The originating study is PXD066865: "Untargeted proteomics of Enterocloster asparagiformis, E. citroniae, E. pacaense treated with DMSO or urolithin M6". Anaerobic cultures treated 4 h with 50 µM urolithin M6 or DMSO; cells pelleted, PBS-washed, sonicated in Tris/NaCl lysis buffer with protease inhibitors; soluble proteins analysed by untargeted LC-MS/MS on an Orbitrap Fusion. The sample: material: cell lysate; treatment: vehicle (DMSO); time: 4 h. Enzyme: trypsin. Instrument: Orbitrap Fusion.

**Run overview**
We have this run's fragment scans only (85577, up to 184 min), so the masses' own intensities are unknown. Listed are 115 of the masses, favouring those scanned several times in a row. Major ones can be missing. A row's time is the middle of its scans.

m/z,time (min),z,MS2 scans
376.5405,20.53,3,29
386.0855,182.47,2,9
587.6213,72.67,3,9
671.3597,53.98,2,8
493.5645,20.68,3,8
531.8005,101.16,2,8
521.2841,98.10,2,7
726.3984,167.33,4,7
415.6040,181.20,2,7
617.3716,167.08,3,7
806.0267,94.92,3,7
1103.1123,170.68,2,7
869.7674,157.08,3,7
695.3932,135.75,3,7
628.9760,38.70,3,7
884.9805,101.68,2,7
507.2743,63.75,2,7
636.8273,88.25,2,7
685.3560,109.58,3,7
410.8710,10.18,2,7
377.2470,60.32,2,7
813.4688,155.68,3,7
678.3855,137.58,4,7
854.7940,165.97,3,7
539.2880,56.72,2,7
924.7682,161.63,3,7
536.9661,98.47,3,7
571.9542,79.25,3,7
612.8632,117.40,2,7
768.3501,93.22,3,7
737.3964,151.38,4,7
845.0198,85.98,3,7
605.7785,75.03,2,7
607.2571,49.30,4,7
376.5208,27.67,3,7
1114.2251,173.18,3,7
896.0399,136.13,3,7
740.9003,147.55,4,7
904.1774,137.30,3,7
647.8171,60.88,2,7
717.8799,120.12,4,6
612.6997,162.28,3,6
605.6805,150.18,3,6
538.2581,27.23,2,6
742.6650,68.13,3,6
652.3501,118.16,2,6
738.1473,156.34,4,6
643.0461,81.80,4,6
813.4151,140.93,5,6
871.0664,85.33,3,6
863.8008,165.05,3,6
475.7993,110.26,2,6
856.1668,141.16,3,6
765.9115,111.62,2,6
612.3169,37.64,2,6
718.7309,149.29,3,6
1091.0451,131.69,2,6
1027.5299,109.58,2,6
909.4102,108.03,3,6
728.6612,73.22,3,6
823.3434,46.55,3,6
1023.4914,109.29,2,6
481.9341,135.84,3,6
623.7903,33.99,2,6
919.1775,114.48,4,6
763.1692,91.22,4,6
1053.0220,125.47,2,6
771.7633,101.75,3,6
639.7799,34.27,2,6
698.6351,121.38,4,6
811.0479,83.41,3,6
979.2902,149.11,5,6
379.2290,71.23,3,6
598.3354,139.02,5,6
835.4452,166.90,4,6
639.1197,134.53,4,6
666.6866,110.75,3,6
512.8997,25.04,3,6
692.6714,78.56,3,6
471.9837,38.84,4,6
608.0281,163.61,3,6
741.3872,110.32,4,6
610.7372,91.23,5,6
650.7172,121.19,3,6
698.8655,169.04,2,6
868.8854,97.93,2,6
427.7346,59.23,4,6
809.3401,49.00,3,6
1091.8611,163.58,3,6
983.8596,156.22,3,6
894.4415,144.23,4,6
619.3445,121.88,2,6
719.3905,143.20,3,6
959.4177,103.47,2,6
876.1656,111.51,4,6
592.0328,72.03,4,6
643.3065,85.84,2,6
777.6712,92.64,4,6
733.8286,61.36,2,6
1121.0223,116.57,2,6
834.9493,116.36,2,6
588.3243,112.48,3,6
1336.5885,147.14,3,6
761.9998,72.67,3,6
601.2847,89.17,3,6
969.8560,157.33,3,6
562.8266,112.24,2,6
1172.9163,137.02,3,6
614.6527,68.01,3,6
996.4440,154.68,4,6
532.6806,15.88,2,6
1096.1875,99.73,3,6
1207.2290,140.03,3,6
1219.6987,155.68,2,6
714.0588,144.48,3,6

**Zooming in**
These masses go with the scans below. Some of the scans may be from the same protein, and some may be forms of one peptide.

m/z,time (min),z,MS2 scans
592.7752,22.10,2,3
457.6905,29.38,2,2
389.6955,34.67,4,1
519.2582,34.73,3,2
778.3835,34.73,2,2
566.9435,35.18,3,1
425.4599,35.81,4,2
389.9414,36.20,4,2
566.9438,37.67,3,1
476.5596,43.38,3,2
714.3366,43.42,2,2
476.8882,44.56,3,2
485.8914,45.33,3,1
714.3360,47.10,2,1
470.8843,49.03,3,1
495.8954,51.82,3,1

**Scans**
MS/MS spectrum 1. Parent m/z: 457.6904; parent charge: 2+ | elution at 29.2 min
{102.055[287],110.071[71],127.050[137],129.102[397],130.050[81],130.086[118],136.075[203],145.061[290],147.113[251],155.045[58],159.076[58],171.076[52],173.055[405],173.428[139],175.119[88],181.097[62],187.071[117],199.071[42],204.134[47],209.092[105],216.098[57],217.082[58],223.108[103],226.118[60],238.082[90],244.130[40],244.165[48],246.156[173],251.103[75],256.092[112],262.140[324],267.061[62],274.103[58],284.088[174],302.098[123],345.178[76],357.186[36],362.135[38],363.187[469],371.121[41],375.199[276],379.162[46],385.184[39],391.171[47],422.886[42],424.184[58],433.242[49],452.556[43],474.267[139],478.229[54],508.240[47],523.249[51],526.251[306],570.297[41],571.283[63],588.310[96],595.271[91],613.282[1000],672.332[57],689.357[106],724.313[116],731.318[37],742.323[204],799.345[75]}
Assigned peaks: 147.113 (y1 +K), 262.140 (y2 +D), 363.187 (y3 +T), 526.251 (y4 +Y), 613.282 (y5 +S), 742.323 (y6 +E), 799.345 (y7 +G), 173.055 (b2 +DG), 302.098 (b3 +E), 129.102 (y1-H2O), 130.086 (y1-NH3), 244.130 (y2-H2O), 345.178 (y3-H2O), 508.240 (y4-H2O), 595.271 (y5-H2O), 724.313 (y6-H2O), 391.171 (y7-H2O^2), 155.045 (b2-H2O), 284.088 (b3-H2O), 371.121 (b4-H2O), 145.061 (a2), 274.103 (a3), 159.076 (internal-GE-CO), 187.071 (internal-GE), 199.071 (internal-ES-H2O), 217.082 (internal-ES), 223.108 (internal-SY-CO), 251.103 (internal-SY), 102.055 (immonium E), 136.075 (immonium Y)
Candidate: DGESYTDK 0.99

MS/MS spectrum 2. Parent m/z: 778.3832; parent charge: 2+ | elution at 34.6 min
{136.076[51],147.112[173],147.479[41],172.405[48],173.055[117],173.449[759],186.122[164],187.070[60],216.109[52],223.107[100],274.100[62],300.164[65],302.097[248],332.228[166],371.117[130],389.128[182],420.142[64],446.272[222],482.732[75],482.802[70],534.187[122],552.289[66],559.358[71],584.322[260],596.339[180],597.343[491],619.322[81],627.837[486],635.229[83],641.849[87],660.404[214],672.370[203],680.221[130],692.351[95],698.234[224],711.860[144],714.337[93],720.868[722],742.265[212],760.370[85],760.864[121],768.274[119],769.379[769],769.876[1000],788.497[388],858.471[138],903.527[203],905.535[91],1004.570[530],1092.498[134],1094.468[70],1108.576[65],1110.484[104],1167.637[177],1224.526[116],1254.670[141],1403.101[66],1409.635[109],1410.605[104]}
Against scan 1, the neutral mass is about 641.39 Da heavier. Shared peaks include that scan's b2, b3 and y1. Moved by the same mass: that scan's y2 to 903.527 (y8 here), y3 to 1004.570 (y9 here), y4 to 1167.637 (y10 here), y5 to 1254.670 (y11 here).
Assigned peaks: 147.112 (y1 +K), 332.228 (y3 +GK), 446.272 (y4 +N), 559.358 (y5 +I), 660.404 (y6 +T), 788.497 (y7 +K), 903.527 (y8 +D), 1004.570 (y9 +T), 1167.637 (y10 +Y), 584.322 (y10^2), 1254.670 (y11 +S), 627.837 (y11^2), 692.351 (y12^2 +E), 720.868 (y13^2 +G), 173.055 (b2 +DG), 302.097 (b3 +E), 389.128 (b4 +S), 768.274 (b7 +YTD), 1110.484 (b10 +KTI), 1224.526 (b11 +N), 1409.635 (b13 +GK), 619.322 (y11-NH3^2), 711.860 (y13-H2O^2), 371.117 (b4-H2O), 534.187 (b5-H2O), 635.229 (b6-H2O), 1092.498 (b10-H2O), 274.100 (a3), 769.379 (parent-H2O^2), 769.876 (parent-NH3^2), 186.122 (internal-GK), 187.070 (internal-GE), 300.164 (internal-NGK), 136.076 (immonium Y)
Candidate: DGESYTDKTINGKK 0.99

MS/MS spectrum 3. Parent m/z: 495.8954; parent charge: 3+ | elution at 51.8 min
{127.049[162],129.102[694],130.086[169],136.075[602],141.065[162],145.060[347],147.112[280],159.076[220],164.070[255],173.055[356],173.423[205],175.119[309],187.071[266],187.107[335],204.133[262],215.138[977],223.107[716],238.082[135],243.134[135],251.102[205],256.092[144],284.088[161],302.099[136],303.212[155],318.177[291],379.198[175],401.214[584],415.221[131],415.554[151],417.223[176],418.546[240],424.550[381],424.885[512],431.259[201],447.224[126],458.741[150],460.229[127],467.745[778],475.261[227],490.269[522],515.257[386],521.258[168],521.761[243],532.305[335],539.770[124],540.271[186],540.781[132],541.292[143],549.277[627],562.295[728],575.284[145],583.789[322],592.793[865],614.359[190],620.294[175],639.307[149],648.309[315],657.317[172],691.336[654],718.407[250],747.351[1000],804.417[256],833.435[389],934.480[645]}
Relative to scan 2, this peptide measures about 70.09 Da lighter. The peaks in common include scan 2's b2, b3 and y1. Moved by the same mass, divided by the ion's charge: scan 2's y7 to 718.407 (y6 here), y8 to 833.435 (y7 here), y9 to 934.480 (y8 here), y10^2 to 549.277 (y9^2 here), y11^2 to 592.793 (y10^2 here).
Assigned peaks: 147.112 (y1 +K), 204.133 (y2 +G), 318.177 (y3 +N), 431.259 (y4 +I), 532.305 (y5 +T), 718.407 (y6 +K[Carboxymethyl]), 833.435 (y7 +D), 417.223 (y7^2), 934.480 (y8 +T), 467.745 (y8^2), 549.277 (y9^2 +Y), 592.793 (y10^2 +S), 657.317 (y11^2 +E), 173.055 (b2 +DG), 302.099 (b3 +E), 129.102 (y1-H2O), 130.086 (y1-NH3), 187.107 (y2-NH3), 458.741 (y8-H2O^2), 540.271 (y9-H2O^2), 583.789 (y10-H2O^2), 648.309 (y11-H2O^2), 284.088 (b3-H2O), 145.060 (a2), 159.076 (internal-GE-CO), 187.071 (internal-GE), 215.138 (internal-TI), 223.107 (internal-SY-CO), 251.102 (internal-SY), 136.075 (immonium Y)
Candidate: DGESYTDK[Carboxymethyl]TINGK 0.75

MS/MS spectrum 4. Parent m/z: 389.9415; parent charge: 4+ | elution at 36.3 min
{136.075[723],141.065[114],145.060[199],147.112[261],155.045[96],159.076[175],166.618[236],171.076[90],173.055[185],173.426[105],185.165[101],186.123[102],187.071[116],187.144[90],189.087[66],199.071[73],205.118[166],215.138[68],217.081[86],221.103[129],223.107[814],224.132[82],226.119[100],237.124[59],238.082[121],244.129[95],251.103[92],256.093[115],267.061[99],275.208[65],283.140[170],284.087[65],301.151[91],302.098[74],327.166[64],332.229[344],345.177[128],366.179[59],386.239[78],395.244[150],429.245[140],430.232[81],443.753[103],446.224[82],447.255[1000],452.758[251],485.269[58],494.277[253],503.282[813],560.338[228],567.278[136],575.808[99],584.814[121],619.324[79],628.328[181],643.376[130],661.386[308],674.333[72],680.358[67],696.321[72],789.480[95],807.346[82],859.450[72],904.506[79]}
Relative to scan 2, the neutral mass is about 0.99 Da heavier. Recurring here: that scan's b2, b3, y1 and y3. Moved by the same mass: scan 2's y4 to 447.255, y5 to 560.338, y6 to 661.386, y7 to 789.480, y8 to 904.506.
Assigned peaks: 147.112 (y1 +K), 275.208 (y2 +K), 332.229 (y3 +G), 166.618 (y3^2), 447.255 (y4 +N[Deamidated]), 224.132 (y4^2), 560.338 (y5 +I), 661.386 (y6 +T), 789.480 (y7 +K), 395.244 (y7^2), 904.506 (y8 +D), 452.758 (y8^2), 503.282 (y9^2 +T), 584.814 (y10^2 +Y), 628.328 (y11^2 +S), 173.055 (b2 +DG), 302.098 (b3 +E), 429.245 (y4-H2O), 430.232 (y4-NH3), 643.376 (y6-H2O), 386.239 (y7-H2O^2), 443.753 (y8-H2O^2), 494.277 (y9-H2O^2), 575.808 (y10-H2O^2), 619.324 (y11-H2O^2), 155.045 (b2-H2O), 284.087 (b3-H2O), 145.060 (a2), 159.076 (internal-GE-CO), 186.123 (internal-GK), 187.071 (internal-GE), 187.144 (internal-TI-CO), 189.087 (internal-ES-CO), 199.071 (internal-ES-H2O), 215.138 (internal-TI), 217.081 (internal-ES), 223.107 (internal-SY-CO), 244.129 (internal-DK), 251.103 (internal-SY), 301.151 (internal-N[Deamidated]GK), 327.166 (internal-TDK-H2O), 345.177 (internal-TDK), 446.224 (internal-TDKT), 136.075 (immonium Y)
Candidate: DGESYTDKTIN[Deamidated]GKK 0.99

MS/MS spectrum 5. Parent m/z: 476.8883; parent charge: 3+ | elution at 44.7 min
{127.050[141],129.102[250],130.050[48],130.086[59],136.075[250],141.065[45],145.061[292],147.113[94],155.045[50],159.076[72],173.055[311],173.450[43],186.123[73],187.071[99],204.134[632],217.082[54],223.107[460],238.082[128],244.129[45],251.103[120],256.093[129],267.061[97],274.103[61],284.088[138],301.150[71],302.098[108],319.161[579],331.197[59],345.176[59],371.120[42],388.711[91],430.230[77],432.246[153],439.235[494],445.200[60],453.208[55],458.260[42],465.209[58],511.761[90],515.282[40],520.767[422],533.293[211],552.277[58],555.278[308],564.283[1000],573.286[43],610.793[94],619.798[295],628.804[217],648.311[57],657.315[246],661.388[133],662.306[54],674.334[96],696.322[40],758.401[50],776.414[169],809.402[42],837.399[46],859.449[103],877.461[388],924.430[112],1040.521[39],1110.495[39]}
Compared with scan 4, the neutral mass is about 128.09 Da lighter. Recurring here: that scan's b2, b3 and y1. Moved by the same mass: scan 4's y3 to 204.134 (y2 here), y4 to 319.161 (y3 here), y5 to 432.246 (y4 here), y6 to 533.293 (y5 here), y7 to 661.388 (y6 here).
Assigned peaks: 147.113 (y1 +K), 204.134 (y2 +G), 319.161 (y3 +N[Deamidated]), 432.246 (y4 +I), 533.293 (y5 +T), 661.388 (y6 +K), 331.197 (y6^2), 776.414 (y7 +D), 388.711 (y7^2), 877.461 (y8 +T), 439.235 (y8^2), 1040.521 (y9 +Y), 520.767 (y9^2), 564.283 (y10^2 +S), 628.804 (y11^2 +E), 657.315 (y12^2 +G), 173.055 (b2 +DG), 302.098 (b3 +E), 1110.495 (b10), 129.102 (y1-H2O), 130.086 (y1-NH3), 186.123 (y2-H2O), 301.150 (y3-H2O), 515.282 (y5-H2O), 758.401 (y7-H2O), 859.449 (y8-H2O), 430.230 (y8-H2O^2), 511.761 (y9-H2O^2), 555.278 (y10-H2O^2), 619.798 (y11-H2O^2), 648.311 (y12-H2O^2), 155.045 (b2-H2O), 284.088 (b3-H2O), 371.120 (b4-H2O), 145.061 (a2), 274.103 (a3), 159.076 (internal-GE-CO), 187.071 (internal-GE), 217.082 (internal-ES), 223.107 (internal-SY-CO), 244.129 (internal-DK), 251.103 (internal-SY), 345.176 (internal-TDK), 458.260 (internal-DKTI), 136.075 (immonium Y)
Candidate: DGESYTDKTIN[Deamidated]GK 0.99

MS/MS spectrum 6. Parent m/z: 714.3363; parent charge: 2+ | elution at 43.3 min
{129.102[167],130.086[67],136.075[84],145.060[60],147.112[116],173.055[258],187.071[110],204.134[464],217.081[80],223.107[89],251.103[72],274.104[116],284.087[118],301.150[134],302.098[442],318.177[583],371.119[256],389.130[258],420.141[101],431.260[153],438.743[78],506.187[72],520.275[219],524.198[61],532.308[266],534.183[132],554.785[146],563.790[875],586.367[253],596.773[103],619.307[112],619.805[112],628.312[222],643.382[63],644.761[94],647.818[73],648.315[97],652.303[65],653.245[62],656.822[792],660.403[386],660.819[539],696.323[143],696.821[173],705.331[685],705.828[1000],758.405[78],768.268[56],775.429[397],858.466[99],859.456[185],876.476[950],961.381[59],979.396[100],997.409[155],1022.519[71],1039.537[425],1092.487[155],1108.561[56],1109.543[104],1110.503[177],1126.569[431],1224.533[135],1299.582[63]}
Compared with scan 5, this peptide measures about 0.99 Da lighter. Recurring here: scan 5's b2, b3, b10, y1 and y2. Shifted by that mass: scan 5's y3 to 318.177, y4 to 431.260, y5 to 532.308, y6 to 660.403, y7 to 775.429.
Assigned peaks: 147.112 (y1 +K), 204.134 (y2 +G), 318.177 (y3 +N), 431.260 (y4 +I), 532.308 (y5 +T), 660.403 (y6 +K), 775.429 (y7 +D), 876.476 (y8 +T), 438.743 (y8^2), 1039.537 (y9 +Y), 520.275 (y9^2), 1126.569 (y10 +S), 563.790 (y10^2), 628.312 (y11^2 +E), 656.822 (y12^2 +G), 173.055 (b2 +DG), 302.098 (b3 +E), 389.130 (b4 +S), 653.245 (b6 +YT), 768.268 (b7 +D), 997.409 (b9 +KT), 1110.503 (b10 +I), 1224.533 (b11 +N), 129.102 (y1-H2O), 130.086 (y1-NH3), 301.150 (y3-NH3), 643.382 (y6-NH3), 758.405 (y7-NH3), 858.466 (y8-H2O), 859.456 (y8-NH3), 1022.519 (y9-NH3), 1108.561 (y10-H2O), 1109.543 (y10-NH3), 554.785 (y10-H2O^2), 619.307 (y11-H2O^2), 647.818 (y12-H2O^2), 648.315 (y12-NH3^2), 284.087 (b3-H2O), 371.119 (b4-H2O), 534.183 (b5-H2O), 979.396 (b9-H2O), 1092.487 (b10-H2O), 145.060 (a2), 274.104 (a3), 705.331 (parent-H2O^2), 705.828 (parent-NH3^2), 187.071 (internal-GE), 217.081 (internal-ES), 223.107 (internal-SY-CO), 251.103 (internal-SY), 136.075 (immonium Y), 619.805 (y11-H2O^2 13C)
Candidate: DGESYTDKTINGK 0.99

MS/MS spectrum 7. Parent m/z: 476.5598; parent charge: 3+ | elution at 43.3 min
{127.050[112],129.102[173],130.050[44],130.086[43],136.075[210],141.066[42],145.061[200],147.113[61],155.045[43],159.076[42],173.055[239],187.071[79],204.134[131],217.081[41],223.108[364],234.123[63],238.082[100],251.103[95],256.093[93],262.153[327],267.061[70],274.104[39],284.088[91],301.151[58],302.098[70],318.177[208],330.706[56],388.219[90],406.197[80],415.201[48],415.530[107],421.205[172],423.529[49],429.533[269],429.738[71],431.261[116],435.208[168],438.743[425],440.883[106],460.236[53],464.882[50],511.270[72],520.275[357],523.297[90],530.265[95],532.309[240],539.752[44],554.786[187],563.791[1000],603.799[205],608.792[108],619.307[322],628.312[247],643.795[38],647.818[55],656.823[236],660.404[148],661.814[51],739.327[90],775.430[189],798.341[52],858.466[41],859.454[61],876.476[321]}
The same neutral mass as scan 6, in a different charge state and at about the same time. Recurring here: that scan's y6, y7, y8, y8^2, y9^2, y10^2, y11^2 and y12^2.
Assigned peaks: 147.113 (y1 +K), 204.134 (y2 +G), 318.177 (y3 +N), 431.261 (y4 +I), 532.309 (y5 +T), 660.404 (y6 +K), 330.706 (y6^2), 775.430 (y7 +D), 388.219 (y7^2), 876.476 (y8 +T), 438.743 (y8^2), 520.275 (y9^2 +Y), 563.791 (y10^2 +S), 628.312 (y11^2 +E), 656.823 (y12^2 +G), 173.055 (b2 +DG), 302.098 (b3 +E), 129.102 (y1-H2O), 130.086 (y1-NH3), 301.151 (y3-NH3), 858.466 (y8-H2O), 859.454 (y8-NH3), 429.738 (y8-H2O^2), 511.270 (y9-H2O^2), 554.786 (y10-H2O^2), 619.307 (y11-H2O^2), 647.818 (y12-H2O^2), 155.045 (b2-H2O), 284.088 (b3-H2O), 145.061 (a2), 274.104 (a3), 159.076 (internal-GE-CO), 187.071 (internal-GE), 217.081 (internal-ES), 223.108 (internal-SY-CO), 251.103 (internal-SY), 136.075 (immonium Y)
Candidate: DGESYTDKTINGK 0.99

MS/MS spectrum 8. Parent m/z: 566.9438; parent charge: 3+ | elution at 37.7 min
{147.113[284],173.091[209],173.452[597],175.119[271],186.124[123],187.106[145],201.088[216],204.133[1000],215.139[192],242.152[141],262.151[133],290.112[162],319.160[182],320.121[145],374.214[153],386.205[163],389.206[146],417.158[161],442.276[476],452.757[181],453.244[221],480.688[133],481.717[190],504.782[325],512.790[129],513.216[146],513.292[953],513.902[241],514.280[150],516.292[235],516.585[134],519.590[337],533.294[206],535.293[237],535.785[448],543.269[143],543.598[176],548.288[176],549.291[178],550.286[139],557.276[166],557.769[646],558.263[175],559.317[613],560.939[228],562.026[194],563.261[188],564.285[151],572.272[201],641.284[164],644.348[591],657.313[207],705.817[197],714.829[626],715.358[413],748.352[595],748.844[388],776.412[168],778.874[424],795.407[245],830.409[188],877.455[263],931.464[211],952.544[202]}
Compared with scan 5, the neutral mass is about 270.17 Da heavier. Shared peaks include scan 5's y1, y2, y3, y5, y7, y8, y10^2 and y12^2. Shifted by that mass: that scan's b3 to 572.272 (b6 here).
Assigned peaks: 147.113 (y1 +K), 204.133 (y2 +G), 319.160 (y3 +N[Deamidated]), 533.294 (y5 +TI), 776.412 (y7 +DK), 877.455 (y8 +T), 564.285 (y10^2 +SY), 657.313 (y12^2 +GE), 714.829 (y13^2 +D), 778.874 (y14^2 +K), 386.205 (b4), 572.272 (b6 +GE), 748.352 (b14^2), 186.124 (y2-H2O), 187.106 (y2-NH3), 705.817 (y13-H2O^2), 641.284 (b7-H2O), 560.939 (parent-H2O^3)
Candidate: AAKDGESYTDKTIN[Deamidated]GK 0.99

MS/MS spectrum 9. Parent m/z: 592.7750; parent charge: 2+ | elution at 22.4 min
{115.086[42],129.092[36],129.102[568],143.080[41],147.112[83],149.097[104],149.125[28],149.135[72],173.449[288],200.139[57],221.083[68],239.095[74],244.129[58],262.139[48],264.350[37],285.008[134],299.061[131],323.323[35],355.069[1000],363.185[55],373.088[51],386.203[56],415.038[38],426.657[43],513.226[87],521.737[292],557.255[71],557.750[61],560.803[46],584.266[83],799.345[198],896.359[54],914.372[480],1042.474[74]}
Against scan 1, this peptide measures about 270.17 Da heavier. Recurring here: that scan's y1, y2, y3 and y7.
Assigned peaks: 147.112 (y1 +K), 262.139 (y2 +D), 363.185 (y3 +T), 799.345 (y7), 914.372 (y8 +D), 1042.474 (y9 +K), 521.737 (y9^2), 557.255 (y10^2 +A), 143.080 (b2 +AA), 386.203 (b4 +KD), 129.102 (y1-H2O), 244.129 (y2-H2O), 896.359 (y8-H2O), 513.226 (y9-NH3^2), 115.086 (a2), 584.266 (parent-NH3^2)
Candidate: AAKDGESYTDK 0.99

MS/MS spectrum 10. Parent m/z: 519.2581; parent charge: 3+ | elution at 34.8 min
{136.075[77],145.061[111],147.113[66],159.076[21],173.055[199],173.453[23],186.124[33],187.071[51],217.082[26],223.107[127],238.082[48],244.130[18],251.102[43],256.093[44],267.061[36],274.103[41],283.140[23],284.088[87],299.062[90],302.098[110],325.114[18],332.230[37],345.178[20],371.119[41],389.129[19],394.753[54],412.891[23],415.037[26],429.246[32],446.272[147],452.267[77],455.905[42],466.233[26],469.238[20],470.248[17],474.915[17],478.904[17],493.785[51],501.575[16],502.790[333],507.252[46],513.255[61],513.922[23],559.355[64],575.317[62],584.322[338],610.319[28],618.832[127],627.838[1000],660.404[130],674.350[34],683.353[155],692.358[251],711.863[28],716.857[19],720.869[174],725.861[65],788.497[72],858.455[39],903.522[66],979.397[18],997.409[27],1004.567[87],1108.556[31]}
Same neutral mass as scan 2, in a different charge state and at about the same time. Shared peaks include scan 2's y6, y7, y8, y9, y10^2, y11^2, y12^2 and y13^2.
Assigned peaks: 147.113 (y1 +K), 332.230 (y3 +GK), 446.272 (y4 +N), 559.355 (y5 +I), 660.404 (y6 +T), 788.497 (y7 +K), 394.753 (y7^2), 903.522 (y8 +D), 452.267 (y8^2), 1004.567 (y9 +T), 502.790 (y9^2), 584.322 (y10^2 +Y), 627.838 (y11^2 +S), 692.358 (y12^2 +E), 720.869 (y13^2 +G), 173.055 (b2 +DG), 302.098 (b3 +E), 389.129 (b4 +S), 997.409 (b9), 429.246 (y4-NH3), 493.785 (y9-H2O^2), 575.317 (y10-H2O^2), 618.832 (y11-H2O^2), 683.353 (y12-H2O^2), 711.863 (y13-H2O^2), 284.088 (b3-H2O), 371.119 (b4-H2O), 979.397 (b9-H2O), 145.061 (a2), 274.103 (a3), 513.255 (parent-H2O^3), 159.076 (internal-GE-CO), 186.124 (internal-GK), 187.071 (internal-GE), 217.082 (internal-ES), 223.107 (internal-SY-CO), 244.130 (internal-DK), 251.102 (internal-SY), 345.178 (internal-TDK), 136.075 (immonium Y)
Candidate: DGESYTDKTINGKK 0.99

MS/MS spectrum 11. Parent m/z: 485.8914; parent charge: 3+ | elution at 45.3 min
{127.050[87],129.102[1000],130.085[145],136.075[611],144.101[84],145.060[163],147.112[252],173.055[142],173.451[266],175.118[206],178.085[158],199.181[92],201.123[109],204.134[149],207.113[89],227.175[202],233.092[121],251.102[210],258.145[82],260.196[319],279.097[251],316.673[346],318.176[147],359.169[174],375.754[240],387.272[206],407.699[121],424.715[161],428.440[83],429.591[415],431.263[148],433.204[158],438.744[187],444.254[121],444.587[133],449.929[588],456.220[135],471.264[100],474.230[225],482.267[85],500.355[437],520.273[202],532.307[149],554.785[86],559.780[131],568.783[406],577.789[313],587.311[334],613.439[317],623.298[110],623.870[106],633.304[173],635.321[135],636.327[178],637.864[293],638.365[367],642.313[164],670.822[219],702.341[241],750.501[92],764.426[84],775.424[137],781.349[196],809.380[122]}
Against scan 6, the neutral mass is about 27.99 Da heavier. Recurring here: scan 6's y1, y2, y3, y4, y5, y7, y8^2 and y9^2. Shifted by that mass, divided by the ion's charge: scan 6's y10^2 to 577.789, y11^2 to 642.313, y12^2 to 670.822.
Assigned peaks: 147.112 (y1 +K), 204.134 (y2 +G), 318.176 (y3 +N), 431.263 (y4 +I), 532.307 (y5 +T), 775.424 (y7 +DK), 438.744 (y8^2 +T), 520.273 (y9^2 +Y), 577.789 (y10^2 +S[Formyl]), 642.313 (y11^2 +E), 670.822 (y12^2 +G), 173.055 (b2 +DG), 129.102 (y1-H2O), 130.085 (y1-NH3), 258.145 (y5-NH3^2), 568.783 (y10-H2O^2), 633.304 (y11-H2O^2), 145.060 (a2), 136.075 (immonium Y)
Candidate: DGES[Formyl]YTDKTINGK 0.90

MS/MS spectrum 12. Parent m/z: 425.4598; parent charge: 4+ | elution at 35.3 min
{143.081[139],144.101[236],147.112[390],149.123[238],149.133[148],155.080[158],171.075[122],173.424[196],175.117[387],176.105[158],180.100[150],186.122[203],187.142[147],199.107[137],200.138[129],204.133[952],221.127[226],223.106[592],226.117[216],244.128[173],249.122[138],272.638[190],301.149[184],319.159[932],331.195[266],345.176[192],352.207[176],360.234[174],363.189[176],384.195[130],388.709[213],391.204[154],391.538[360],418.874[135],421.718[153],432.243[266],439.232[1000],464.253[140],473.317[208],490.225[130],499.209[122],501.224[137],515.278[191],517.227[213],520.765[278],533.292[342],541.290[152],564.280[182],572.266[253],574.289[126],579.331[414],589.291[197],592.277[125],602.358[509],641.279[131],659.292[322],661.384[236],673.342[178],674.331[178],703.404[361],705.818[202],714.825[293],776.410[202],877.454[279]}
Same neutral mass as scan 8, in a different charge state, but 2 min earlier. Shared peaks include scan 8's y1, y2, y3, y5, y7, y8, y10^2 and y13^2.
Assigned peaks: 147.112 (y1 +K), 204.133 (y2 +G), 319.159 (y3 +N[Deamidated]), 432.243 (y4 +I), 533.292 (y5 +T), 661.384 (y6 +K), 331.195 (y6^2), 776.410 (y7 +D), 388.709 (y7^2), 877.454 (y8 +T), 439.232 (y8^2), 520.765 (y9^2 +Y), 564.280 (y10^2 +S), 714.825 (y13^2 +DGE), 143.081 (b2 +AA), 572.266 (b6), 659.292 (b7 +S), 186.122 (y2-H2O), 301.149 (y3-H2O), 515.278 (y5-H2O), 705.818 (y13-H2O^2), 641.279 (b7-H2O), 200.138 (internal-AK), 244.128 (internal-KD), 345.176 (internal-TDK)
Candidate: AAKDGESYTDKTIN[Deamidated]GK 0.99

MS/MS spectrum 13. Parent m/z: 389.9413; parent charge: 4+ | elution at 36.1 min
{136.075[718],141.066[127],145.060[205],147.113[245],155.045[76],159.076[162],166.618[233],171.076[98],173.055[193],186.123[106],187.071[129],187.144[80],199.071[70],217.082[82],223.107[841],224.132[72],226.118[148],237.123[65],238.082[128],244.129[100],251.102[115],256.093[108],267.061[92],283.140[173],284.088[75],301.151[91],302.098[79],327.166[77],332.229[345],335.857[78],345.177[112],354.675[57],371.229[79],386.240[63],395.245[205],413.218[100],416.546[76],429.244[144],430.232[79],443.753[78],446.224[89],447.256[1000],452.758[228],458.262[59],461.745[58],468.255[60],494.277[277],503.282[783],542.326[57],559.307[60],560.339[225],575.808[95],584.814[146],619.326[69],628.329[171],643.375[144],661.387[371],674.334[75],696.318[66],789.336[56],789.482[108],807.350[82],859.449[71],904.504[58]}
Same precursor as scan 4 and at about the same time. The peaks in common include that scan's y6, y7, y7^2, y8, y8^2, y9^2, y10^2 and y11^2.
Assigned peaks: 147.113 (y1 +K), 332.229 (y3 +GK), 166.618 (y3^2), 447.256 (y4 +N[Deamidated]), 224.132 (y4^2), 560.339 (y5 +I), 661.387 (y6 +T), 789.482 (y7 +K), 395.245 (y7^2), 904.504 (y8 +D), 452.758 (y8^2), 503.282 (y9^2 +T), 335.857 (y9^3), 584.814 (y10^2 +Y), 628.329 (y11^2 +S), 173.055 (b2 +DG), 302.098 (b3 +E), 429.244 (y4-H2O), 430.232 (y4-NH3), 643.375 (y6-H2O), 386.240 (y7-H2O^2), 443.753 (y8-H2O^2), 494.277 (y9-H2O^2), 575.808 (y10-H2O^2), 619.326 (y11-H2O^2), 155.045 (b2-H2O), 284.088 (b3-H2O), 145.060 (a2), 159.076 (internal-GE-CO), 186.123 (internal-GK), 187.071 (internal-GE), 199.071 (internal-ES-H2O), 217.082 (internal-ES), 223.107 (internal-SY-CO), 244.129 (internal-DK), 251.102 (internal-SY), 301.151 (internal-N[Deamidated]GK), 327.166 (internal-TDK-H2O), 345.177 (internal-TDK), 446.224 (internal-TDKT), 458.262 (internal-DKTI), 136.075 (immonium Y)
Candidate: DGESYTDKTIN[Deamidated]GKK 0.99

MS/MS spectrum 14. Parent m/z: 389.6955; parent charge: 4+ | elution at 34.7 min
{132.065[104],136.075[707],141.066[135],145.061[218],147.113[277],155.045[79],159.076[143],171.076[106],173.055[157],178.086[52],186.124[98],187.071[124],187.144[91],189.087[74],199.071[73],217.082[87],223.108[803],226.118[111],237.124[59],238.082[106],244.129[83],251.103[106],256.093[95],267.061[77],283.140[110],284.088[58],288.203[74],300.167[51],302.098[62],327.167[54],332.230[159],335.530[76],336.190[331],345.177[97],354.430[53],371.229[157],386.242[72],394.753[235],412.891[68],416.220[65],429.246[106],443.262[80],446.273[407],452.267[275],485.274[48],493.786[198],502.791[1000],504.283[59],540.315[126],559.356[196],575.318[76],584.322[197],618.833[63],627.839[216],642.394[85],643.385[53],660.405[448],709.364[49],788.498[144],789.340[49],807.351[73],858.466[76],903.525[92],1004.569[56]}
Same neutral mass as scan 10, in a different charge state and at about the same time. Recurring here: that scan's y7, y7^2, y8, y8^2, y9, y9^2, y10^2 and y11^2.
Assigned peaks: 147.113 (y1 +K), 332.230 (y3 +GK), 446.273 (y4 +N), 559.356 (y5 +I), 660.405 (y6 +T), 788.498 (y7 +K), 394.753 (y7^2), 903.525 (y8 +D), 452.267 (y8^2), 1004.569 (y9 +T), 502.791 (y9^2), 335.530 (y9^3), 584.322 (y10^2 +Y), 627.839 (y11^2 +S), 173.055 (b2 +DG), 302.098 (b3 +E), 429.246 (y4-NH3), 642.394 (y6-H2O), 386.242 (y7-NH3^2), 443.262 (y8-H2O^2), 493.786 (y9-H2O^2), 575.318 (y10-H2O^2), 618.833 (y11-H2O^2), 155.045 (b2-H2O), 284.088 (b3-H2O), 145.061 (a2), 159.076 (internal-GE-CO), 186.124 (internal-GK), 187.071 (internal-GE), 189.087 (internal-ES-CO), 199.071 (internal-ES-H2O), 217.082 (internal-ES), 223.108 (internal-SY-CO), 244.129 (internal-DK), 251.103 (internal-SY), 300.167 (internal-NGK), 327.167 (internal-TDK-H2O), 345.177 (internal-TDK), 136.075 (immonium Y)
Candidate: DGESYTDKTINGKK 0.99

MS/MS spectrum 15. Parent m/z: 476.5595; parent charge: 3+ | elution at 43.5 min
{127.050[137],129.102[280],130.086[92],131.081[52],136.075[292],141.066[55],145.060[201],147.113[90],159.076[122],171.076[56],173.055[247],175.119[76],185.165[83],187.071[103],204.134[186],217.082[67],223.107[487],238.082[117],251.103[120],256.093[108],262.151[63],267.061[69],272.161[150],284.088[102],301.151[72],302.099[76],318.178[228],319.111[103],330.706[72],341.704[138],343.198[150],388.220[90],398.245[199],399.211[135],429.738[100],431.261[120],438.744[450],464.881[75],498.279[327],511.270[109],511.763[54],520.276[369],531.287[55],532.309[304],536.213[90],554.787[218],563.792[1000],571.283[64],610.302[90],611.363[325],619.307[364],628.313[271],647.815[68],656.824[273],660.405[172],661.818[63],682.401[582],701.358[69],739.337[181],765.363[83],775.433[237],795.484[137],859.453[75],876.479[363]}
Same precursor as scan 7 and at about the same time. Recurring here: that scan's y7, y7^2, y8, y8^2, y9^2, y10^2, y11^2 and y12^2.
Assigned peaks: 147.113 (y1 +K), 204.134 (y2 +G), 318.178 (y3 +N), 431.261 (y4 +I), 532.309 (y5 +T), 660.405 (y6 +K), 330.706 (y6^2), 775.433 (y7 +D), 388.220 (y7^2), 876.479 (y8 +T), 438.744 (y8^2), 520.276 (y9^2 +Y), 563.792 (y10^2 +S), 628.313 (y11^2 +E), 656.824 (y12^2 +G), 173.055 (b2 +DG), 302.099 (b3 +E), 129.102 (y1-H2O), 130.086 (y1-NH3), 301.151 (y3-NH3), 859.453 (y8-NH3), 429.738 (y8-H2O^2), 511.270 (y9-H2O^2), 511.763 (y9-NH3^2), 554.787 (y10-H2O^2), 619.307 (y11-H2O^2), 647.815 (y12-H2O^2), 284.088 (b3-H2O), 145.060 (a2), 159.076 (internal-GE-CO), 187.071 (internal-GE), 217.082 (internal-ES), 223.107 (internal-SY-CO), 251.103 (internal-SY), 136.075 (immonium Y)
Candidate: DGESYTDKTINGK 0.99

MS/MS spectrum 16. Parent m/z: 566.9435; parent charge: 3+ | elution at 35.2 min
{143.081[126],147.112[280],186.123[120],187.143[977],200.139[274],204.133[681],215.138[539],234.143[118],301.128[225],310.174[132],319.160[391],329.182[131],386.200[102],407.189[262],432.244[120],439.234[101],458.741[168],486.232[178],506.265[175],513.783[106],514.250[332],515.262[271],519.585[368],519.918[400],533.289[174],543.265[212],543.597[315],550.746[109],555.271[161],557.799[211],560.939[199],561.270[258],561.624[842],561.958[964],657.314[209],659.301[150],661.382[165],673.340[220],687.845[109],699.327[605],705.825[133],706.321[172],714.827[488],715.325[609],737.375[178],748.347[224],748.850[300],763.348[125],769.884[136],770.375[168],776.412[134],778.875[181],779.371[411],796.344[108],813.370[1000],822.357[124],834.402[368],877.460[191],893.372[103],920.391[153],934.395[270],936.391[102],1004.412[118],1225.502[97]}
The same precursor as scan 8, but 2 min earlier. Shared peaks include scan 8's y2, y3, y5, y7, y8, y12^2, y13^2 and y14^2.
Assigned peaks: 147.112 (y1 +K), 204.133 (y2 +G), 319.160 (y3 +N[Deamidated]), 432.244 (y4 +I), 533.289 (y5 +T), 661.382 (y6 +K), 776.412 (y7 +D), 877.460 (y8 +T), 439.234 (y8^2), 657.314 (y12^2), 714.827 (y13^2 +D), 778.875 (y14^2 +K), 519.585 (y14^3), 543.265 (y15^3 +A), 143.081 (b2 +AA), 386.200 (b4 +KD), 659.301 (b7 +GES), 822.357 (b8 +Y), 748.347 (b14^2), 186.123 (y2-H2O), 555.271 (y10-H2O^2), 705.825 (y13-H2O^2), 706.321 (y13-NH3^2), 560.939 (parent-H2O^3), 561.270 (parent-NH3^3), 519.918 (y14^3 13C), 543.597 (y15^3 13C), 715.325 (y13^2 13C), 748.850 (b14^2 13C)
Candidate: AAKDGESYTDKTIN[Deamidated]GK 0.99

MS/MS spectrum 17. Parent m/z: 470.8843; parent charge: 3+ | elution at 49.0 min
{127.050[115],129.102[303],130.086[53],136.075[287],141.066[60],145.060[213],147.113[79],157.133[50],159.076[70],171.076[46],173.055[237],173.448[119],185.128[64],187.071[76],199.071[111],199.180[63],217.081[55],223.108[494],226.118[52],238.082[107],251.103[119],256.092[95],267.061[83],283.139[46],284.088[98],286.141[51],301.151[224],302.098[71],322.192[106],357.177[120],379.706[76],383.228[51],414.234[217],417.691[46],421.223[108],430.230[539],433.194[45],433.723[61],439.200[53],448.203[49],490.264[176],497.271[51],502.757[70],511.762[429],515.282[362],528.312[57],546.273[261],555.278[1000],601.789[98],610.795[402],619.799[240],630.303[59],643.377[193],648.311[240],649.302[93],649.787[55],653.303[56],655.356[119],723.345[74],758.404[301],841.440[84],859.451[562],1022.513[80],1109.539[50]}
Compared with scan 15, the neutral mass is about 17.03 Da lighter. The peaks in common include scan 15's b2, b3 and y1. Moved by the same mass, divided by the ion's charge: scan 15's y3 to 301.151, y4 to 414.234, y5 to 515.282, y6 to 643.377, y6^2 to 322.192.
Assigned peaks: 147.113 (y1 +K), 301.151 (y3 +N[Ammonia-loss]G), 414.234 (y4 +I), 515.282 (y5 +T), 643.377 (y6 +K), 322.192 (y6^2), 758.404 (y7 +D), 379.706 (y7^2), 859.451 (y8 +T), 430.230 (y8^2), 1022.513 (y9 +Y), 511.762 (y9^2), 1109.539 (y10 +S), 555.278 (y10^2), 619.799 (y11^2 +E), 648.311 (y12^2 +G), 173.055 (b2 +DG), 302.098 (b3 +E), 129.102 (y1-H2O), 130.086 (y1-NH3), 283.139 (y3-H2O), 497.271 (y5-H2O), 841.440 (y8-H2O), 421.223 (y8-H2O^2), 502.757 (y9-H2O^2), 546.273 (y10-H2O^2), 610.795 (y11-H2O^2), 284.088 (b3-H2O), 145.060 (a2), 159.076 (internal-GE-CO), 187.071 (internal-GE), 199.071 (internal-ES-H2O), 217.081 (internal-ES), 223.108 (internal-SY-CO), 251.103 (internal-SY), 136.075 (immonium Y)
Candidate: DGESYTDKTIN[Ammonia-loss]GK 0.75

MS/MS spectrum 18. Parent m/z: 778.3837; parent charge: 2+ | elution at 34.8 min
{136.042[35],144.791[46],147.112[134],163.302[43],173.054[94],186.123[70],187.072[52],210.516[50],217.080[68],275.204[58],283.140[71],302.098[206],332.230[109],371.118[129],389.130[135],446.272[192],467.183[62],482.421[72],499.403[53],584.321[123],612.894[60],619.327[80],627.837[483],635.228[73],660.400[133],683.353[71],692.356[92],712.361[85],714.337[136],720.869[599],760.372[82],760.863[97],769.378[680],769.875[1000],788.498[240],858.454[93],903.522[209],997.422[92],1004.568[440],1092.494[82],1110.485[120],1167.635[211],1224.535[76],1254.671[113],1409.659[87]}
Same neutral mass as scan 14, at another charge and at about the same time. Recurring here: scan 14's y3, y4, y6, y7, y8, y9, y10^2 and y11^2.
Assigned peaks: 147.112 (y1 +K), 275.204 (y2 +K), 332.230 (y3 +G), 446.272 (y4 +N), 660.400 (y6 +TI), 788.498 (y7 +K), 903.522 (y8 +D), 1004.568 (y9 +T), 1167.635 (y10 +Y), 584.321 (y10^2), 1254.671 (y11 +S), 627.837 (y11^2), 692.356 (y12^2 +E), 720.869 (y13^2 +G), 173.054 (b2 +DG), 302.098 (b3 +E), 389.130 (b4 +S), 997.422 (b9), 1110.485 (b10 +I), 1224.535 (b11 +N), 1409.659 (b13 +GK), 619.327 (y11-NH3^2), 683.353 (y12-H2O^2), 712.361 (y13-NH3^2), 371.118 (b4-H2O), 635.228 (b6-H2O), 1092.494 (b10-H2O), 769.378 (parent-H2O^2), 769.875 (parent-NH3^2), 186.123 (internal-GK), 187.072 (internal-GE), 217.080 (internal-ES)
Candidate: DGESYTDKTINGKK 0.99

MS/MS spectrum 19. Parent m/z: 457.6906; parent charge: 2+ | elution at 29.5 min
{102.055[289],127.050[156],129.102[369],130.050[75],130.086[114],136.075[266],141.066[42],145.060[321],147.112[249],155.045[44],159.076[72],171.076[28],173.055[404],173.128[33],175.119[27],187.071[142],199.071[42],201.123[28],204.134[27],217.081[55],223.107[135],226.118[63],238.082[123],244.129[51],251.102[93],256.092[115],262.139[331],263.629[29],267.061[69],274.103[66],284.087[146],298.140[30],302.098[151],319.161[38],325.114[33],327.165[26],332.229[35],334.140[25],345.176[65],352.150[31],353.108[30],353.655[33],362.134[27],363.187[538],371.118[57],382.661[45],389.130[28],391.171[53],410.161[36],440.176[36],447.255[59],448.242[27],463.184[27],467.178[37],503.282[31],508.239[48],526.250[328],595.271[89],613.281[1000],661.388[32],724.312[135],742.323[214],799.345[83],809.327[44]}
Same precursor as scan 1 and at about the same time. Recurring here: that scan's b3, y1, y2, y3, y4, y5, y6 and y7.
Assigned peaks: 147.112 (y1 +K), 262.139 (y2 +D), 363.187 (y3 +T), 526.250 (y4 +Y), 263.629 (y4^2), 613.281 (y5 +S), 742.323 (y6 +E), 799.345 (y7 +G), 173.055 (b2 +DG), 302.098 (b3 +E), 389.130 (b4 +S), 129.102 (y1-H2O), 130.086 (y1-NH3), 244.129 (y2-H2O), 345.176 (y3-H2O), 508.239 (y4-H2O), 595.271 (y5-H2O), 298.140 (y5-H2O^2), 724.312 (y6-H2O), 391.171 (y7-H2O^2), 155.045 (b2-H2O), 284.087 (b3-H2O), 371.118 (b4-H2O), 145.060 (a2), 274.103 (a3), 159.076 (internal-GE-CO), 187.071 (internal-GE), 199.071 (internal-ES-H2O), 217.081 (internal-ES), 223.107 (internal-SY-CO), 251.102 (internal-SY), 334.140 (internal-SYT-H2O), 352.150 (internal-SYT), 467.178 (internal-SYTD), 102.055 (immonium E), 136.075 (immonium Y)
Candidate: DGESYTDK 0.99

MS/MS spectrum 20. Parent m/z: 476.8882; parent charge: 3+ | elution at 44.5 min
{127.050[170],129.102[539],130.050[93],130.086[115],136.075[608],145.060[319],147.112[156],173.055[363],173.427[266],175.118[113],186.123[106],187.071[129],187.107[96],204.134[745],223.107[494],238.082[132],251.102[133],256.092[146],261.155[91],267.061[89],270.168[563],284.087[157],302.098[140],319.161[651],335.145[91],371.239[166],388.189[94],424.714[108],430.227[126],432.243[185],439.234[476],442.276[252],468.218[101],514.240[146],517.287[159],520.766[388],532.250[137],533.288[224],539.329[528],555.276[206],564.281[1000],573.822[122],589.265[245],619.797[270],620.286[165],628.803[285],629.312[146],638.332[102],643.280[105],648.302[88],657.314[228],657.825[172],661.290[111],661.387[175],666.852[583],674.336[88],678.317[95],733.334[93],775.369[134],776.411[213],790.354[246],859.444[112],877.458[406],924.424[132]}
Same precursor as scan 5 and at about the same time. Recurring here: that scan's y6, y7, y8, y8^2, y9^2, y10^2, y11^2 and y12^2.
Assigned peaks: 147.112 (y1 +K), 204.134 (y2 +G), 319.161 (y3 +N[Deamidated]), 432.243 (y4 +I), 533.288 (y5 +T), 661.387 (y6 +K), 776.411 (y7 +D), 877.458 (y8 +T), 439.234 (y8^2), 520.766 (y9^2 +Y), 564.281 (y10^2 +S), 628.803 (y11^2 +E), 657.314 (y12^2 +G), 173.055 (b2 +DG), 302.098 (b3 +E), 129.102 (y1-H2O), 130.086 (y1-NH3), 186.123 (y2-H2O), 187.107 (y2-NH3), 859.444 (y8-H2O), 430.227 (y8-H2O^2), 555.276 (y10-H2O^2), 619.797 (y11-H2O^2), 620.286 (y11-NH3^2), 648.302 (y12-H2O^2), 284.087 (b3-H2O), 145.060 (a2), 187.071 (internal-GE), 223.107 (internal-SY-CO), 251.102 (internal-SY), 136.075 (immonium Y)
Candidate: DGESYTDKTIN[Deamidated]GK 0.99

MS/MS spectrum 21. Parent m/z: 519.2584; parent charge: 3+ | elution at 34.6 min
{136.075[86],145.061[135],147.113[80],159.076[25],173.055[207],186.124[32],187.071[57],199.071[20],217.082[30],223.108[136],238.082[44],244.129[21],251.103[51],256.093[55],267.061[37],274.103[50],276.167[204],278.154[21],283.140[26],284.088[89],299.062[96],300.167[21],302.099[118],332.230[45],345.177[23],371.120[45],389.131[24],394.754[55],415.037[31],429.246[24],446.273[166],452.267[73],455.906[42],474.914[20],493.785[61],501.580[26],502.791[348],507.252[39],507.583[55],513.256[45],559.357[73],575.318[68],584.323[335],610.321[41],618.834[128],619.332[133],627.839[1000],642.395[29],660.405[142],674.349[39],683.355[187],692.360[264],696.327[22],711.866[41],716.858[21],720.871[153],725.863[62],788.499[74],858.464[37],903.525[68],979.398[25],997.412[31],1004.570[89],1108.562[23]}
The same neutral mass as scan 14, at another charge and at about the same time. The peaks in common include that scan's y7, y7^2, y8, y8^2, y9, y9^2, y10^2 and y11^2.
Assigned peaks: 147.113 (y1 +K), 332.230 (y3 +GK), 446.273 (y4 +N), 559.357 (y5 +I), 660.405 (y6 +T), 788.499 (y7 +K), 394.754 (y7^2), 903.525 (y8 +D), 452.267 (y8^2), 1004.570 (y9 +T), 502.791 (y9^2), 584.323 (y10^2 +Y), 627.839 (y11^2 +S), 692.360 (y12^2 +E), 720.871 (y13^2 +G), 173.055 (b2 +DG), 302.099 (b3 +E), 389.131 (b4 +S), 997.412 (b9), 429.246 (y4-NH3), 642.395 (y6-H2O), 493.785 (y9-H2O^2), 575.318 (y10-H2O^2), 618.834 (y11-H2O^2), 683.355 (y12-H2O^2), 711.866 (y13-H2O^2), 284.088 (b3-H2O), 371.120 (b4-H2O), 979.398 (b9-H2O), 696.327 (b13-H2O^2), 145.061 (a2), 274.103 (a3), 513.256 (parent-H2O^3), 159.076 (internal-GE-CO), 186.124 (internal-GK), 187.071 (internal-GE), 199.071 (internal-ES-H2O), 217.082 (internal-ES), 223.108 (internal-SY-CO), 244.129 (internal-DK), 251.103 (internal-SY), 300.167 (internal-NGK), 345.177 (internal-TDK), 136.075 (immonium Y), 619.332 (y11-H2O^2 13C)
Candidate: DGESYTDKTINGKK 0.99

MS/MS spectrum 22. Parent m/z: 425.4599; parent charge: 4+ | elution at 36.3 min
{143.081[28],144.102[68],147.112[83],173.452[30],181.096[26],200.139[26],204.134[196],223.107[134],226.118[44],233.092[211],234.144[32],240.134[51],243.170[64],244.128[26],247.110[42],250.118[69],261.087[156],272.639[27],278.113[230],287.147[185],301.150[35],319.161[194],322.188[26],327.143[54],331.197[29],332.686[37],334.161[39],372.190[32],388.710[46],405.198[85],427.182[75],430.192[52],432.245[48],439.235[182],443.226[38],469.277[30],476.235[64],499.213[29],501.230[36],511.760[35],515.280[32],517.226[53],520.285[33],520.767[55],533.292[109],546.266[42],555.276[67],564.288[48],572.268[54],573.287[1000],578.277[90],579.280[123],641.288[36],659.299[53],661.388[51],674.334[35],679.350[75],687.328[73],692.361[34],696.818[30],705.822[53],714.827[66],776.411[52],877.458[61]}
The same precursor as scan 12. Shared peaks include scan 12's y6^2, y7, y7^2, y8, y8^2, y9^2, y10^2 and y13^2.
Assigned peaks: 147.112 (y1 +K), 204.134 (y2 +G), 319.161 (y3 +N[Deamidated]), 432.245 (y4 +I), 533.292 (y5 +T), 661.388 (y6 +K), 331.197 (y6^2), 776.411 (y7 +D), 388.710 (y7^2), 877.458 (y8 +T), 439.235 (y8^2), 520.767 (y9^2 +Y), 564.288 (y10^2 +S), 714.827 (y13^2 +DGE), 143.081 (b2 +AA), 443.226 (b5 +KDG), 572.268 (b6 +E), 659.299 (b7 +S), 301.150 (y3-H2O), 515.280 (y5-H2O), 511.760 (y9-H2O^2), 555.276 (y10-H2O^2), 705.822 (y13-H2O^2), 641.288 (b7-H2O), 372.190 (internal-AKDG), 430.192 (internal-KDGE)
Candidate: AAKDGESYTDKTIN[Deamidated]GK 0.99

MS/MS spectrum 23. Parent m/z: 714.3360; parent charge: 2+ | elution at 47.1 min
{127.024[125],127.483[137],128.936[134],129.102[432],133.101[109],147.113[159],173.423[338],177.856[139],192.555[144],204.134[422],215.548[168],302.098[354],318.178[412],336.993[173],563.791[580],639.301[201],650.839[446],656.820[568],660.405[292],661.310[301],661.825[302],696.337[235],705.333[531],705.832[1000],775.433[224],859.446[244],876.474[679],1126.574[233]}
The same neutral mass as scan 7, in a different charge state, but 4 min later. The peaks in common include scan 7's y1, y2, y3, y6, y7, y8, y10^2 and y12^2.
Assigned peaks: 147.113 (y1 +K), 204.134 (y2 +G), 318.178 (y3 +N), 660.405 (y6 +KTI), 775.433 (y7 +D), 876.474 (y8 +T), 1126.574 (y10 +SY), 563.791 (y10^2), 656.820 (y12^2 +GE), 302.098 (b3 +DGE), 129.102 (y1-H2O), 859.446 (y8-NH3), 705.333 (parent-H2O^2)
Candidate: DGESYTDKTINGK 0.99

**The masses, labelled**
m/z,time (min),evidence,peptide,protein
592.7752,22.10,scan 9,AAKDGESYTDK,Cell wall-binding repeat protein (C0DBP8)
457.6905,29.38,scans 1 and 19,DGESYTDK,Cell wall-binding repeat protein (C0DBP8)
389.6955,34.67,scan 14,DGESYTDKTINGKK,Cell wall-binding repeat protein (C0DBP8)
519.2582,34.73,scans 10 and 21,DGESYTDKTINGKK,Cell wall-binding repeat protein (C0DBP8)
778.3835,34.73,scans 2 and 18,DGESYTDKTINGKK,Cell wall-binding repeat protein (C0DBP8)
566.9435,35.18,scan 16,AAKDGESYTDKTIN[Deamidated]GK,Cell wall-binding repeat protein (C0DBP8)
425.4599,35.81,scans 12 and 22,AAKDGESYTDKTIN[Deamidated]GK,Cell wall-binding repeat protein (C0DBP8)
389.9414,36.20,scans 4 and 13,DGESYTDKTIN[Deamidated]GKK,Cell wall-binding repeat protein (C0DBP8)
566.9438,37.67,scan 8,AAKDGESYTDKTIN[Deamidated]GK,Cell wall-binding repeat protein (C0DBP8)
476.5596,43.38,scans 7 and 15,DGESYTDKTINGK,Cell wall-binding repeat protein (C0DBP8)
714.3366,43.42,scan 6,DGESYTDKTINGK,Cell wall-binding repeat protein (C0DBP8)
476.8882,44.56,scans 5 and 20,DGESYTDKTIN[Deamidated]GK,Cell wall-binding repeat protein (C0DBP8)
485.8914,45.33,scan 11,DGES[Formyl]YTDKTINGK,Cell wall-binding repeat protein (C0DBP8)
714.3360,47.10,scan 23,DGESYTDKTINGK,Cell wall-binding repeat protein (C0DBP8)
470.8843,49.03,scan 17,DGESYTDKTIN[Ammonia-loss]GK (uncertain),"Cell wall-binding repeat protein (C0DBP8), if the peptide is right"
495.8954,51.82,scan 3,DGESYTDK[Carboxymethyl]TINGK (uncertain),"Cell wall-binding repeat protein (C0DBP8), if the peptide is right"

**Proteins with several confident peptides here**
- Scans 1, 2, 4, 5, 6, 7, 8, 9, 10, 11, 12, 13, 14, 15, 16, 18, 19, 20, 21, 22 and 23: 5 peptides of Cell wall-binding repeat protein (CLOSTASPAR_06705, C0DBP8, [Clostridium] asparagiforme). These scans cover residues 178-194 of its 501 residues. Scans 3 and 17 may belong here too.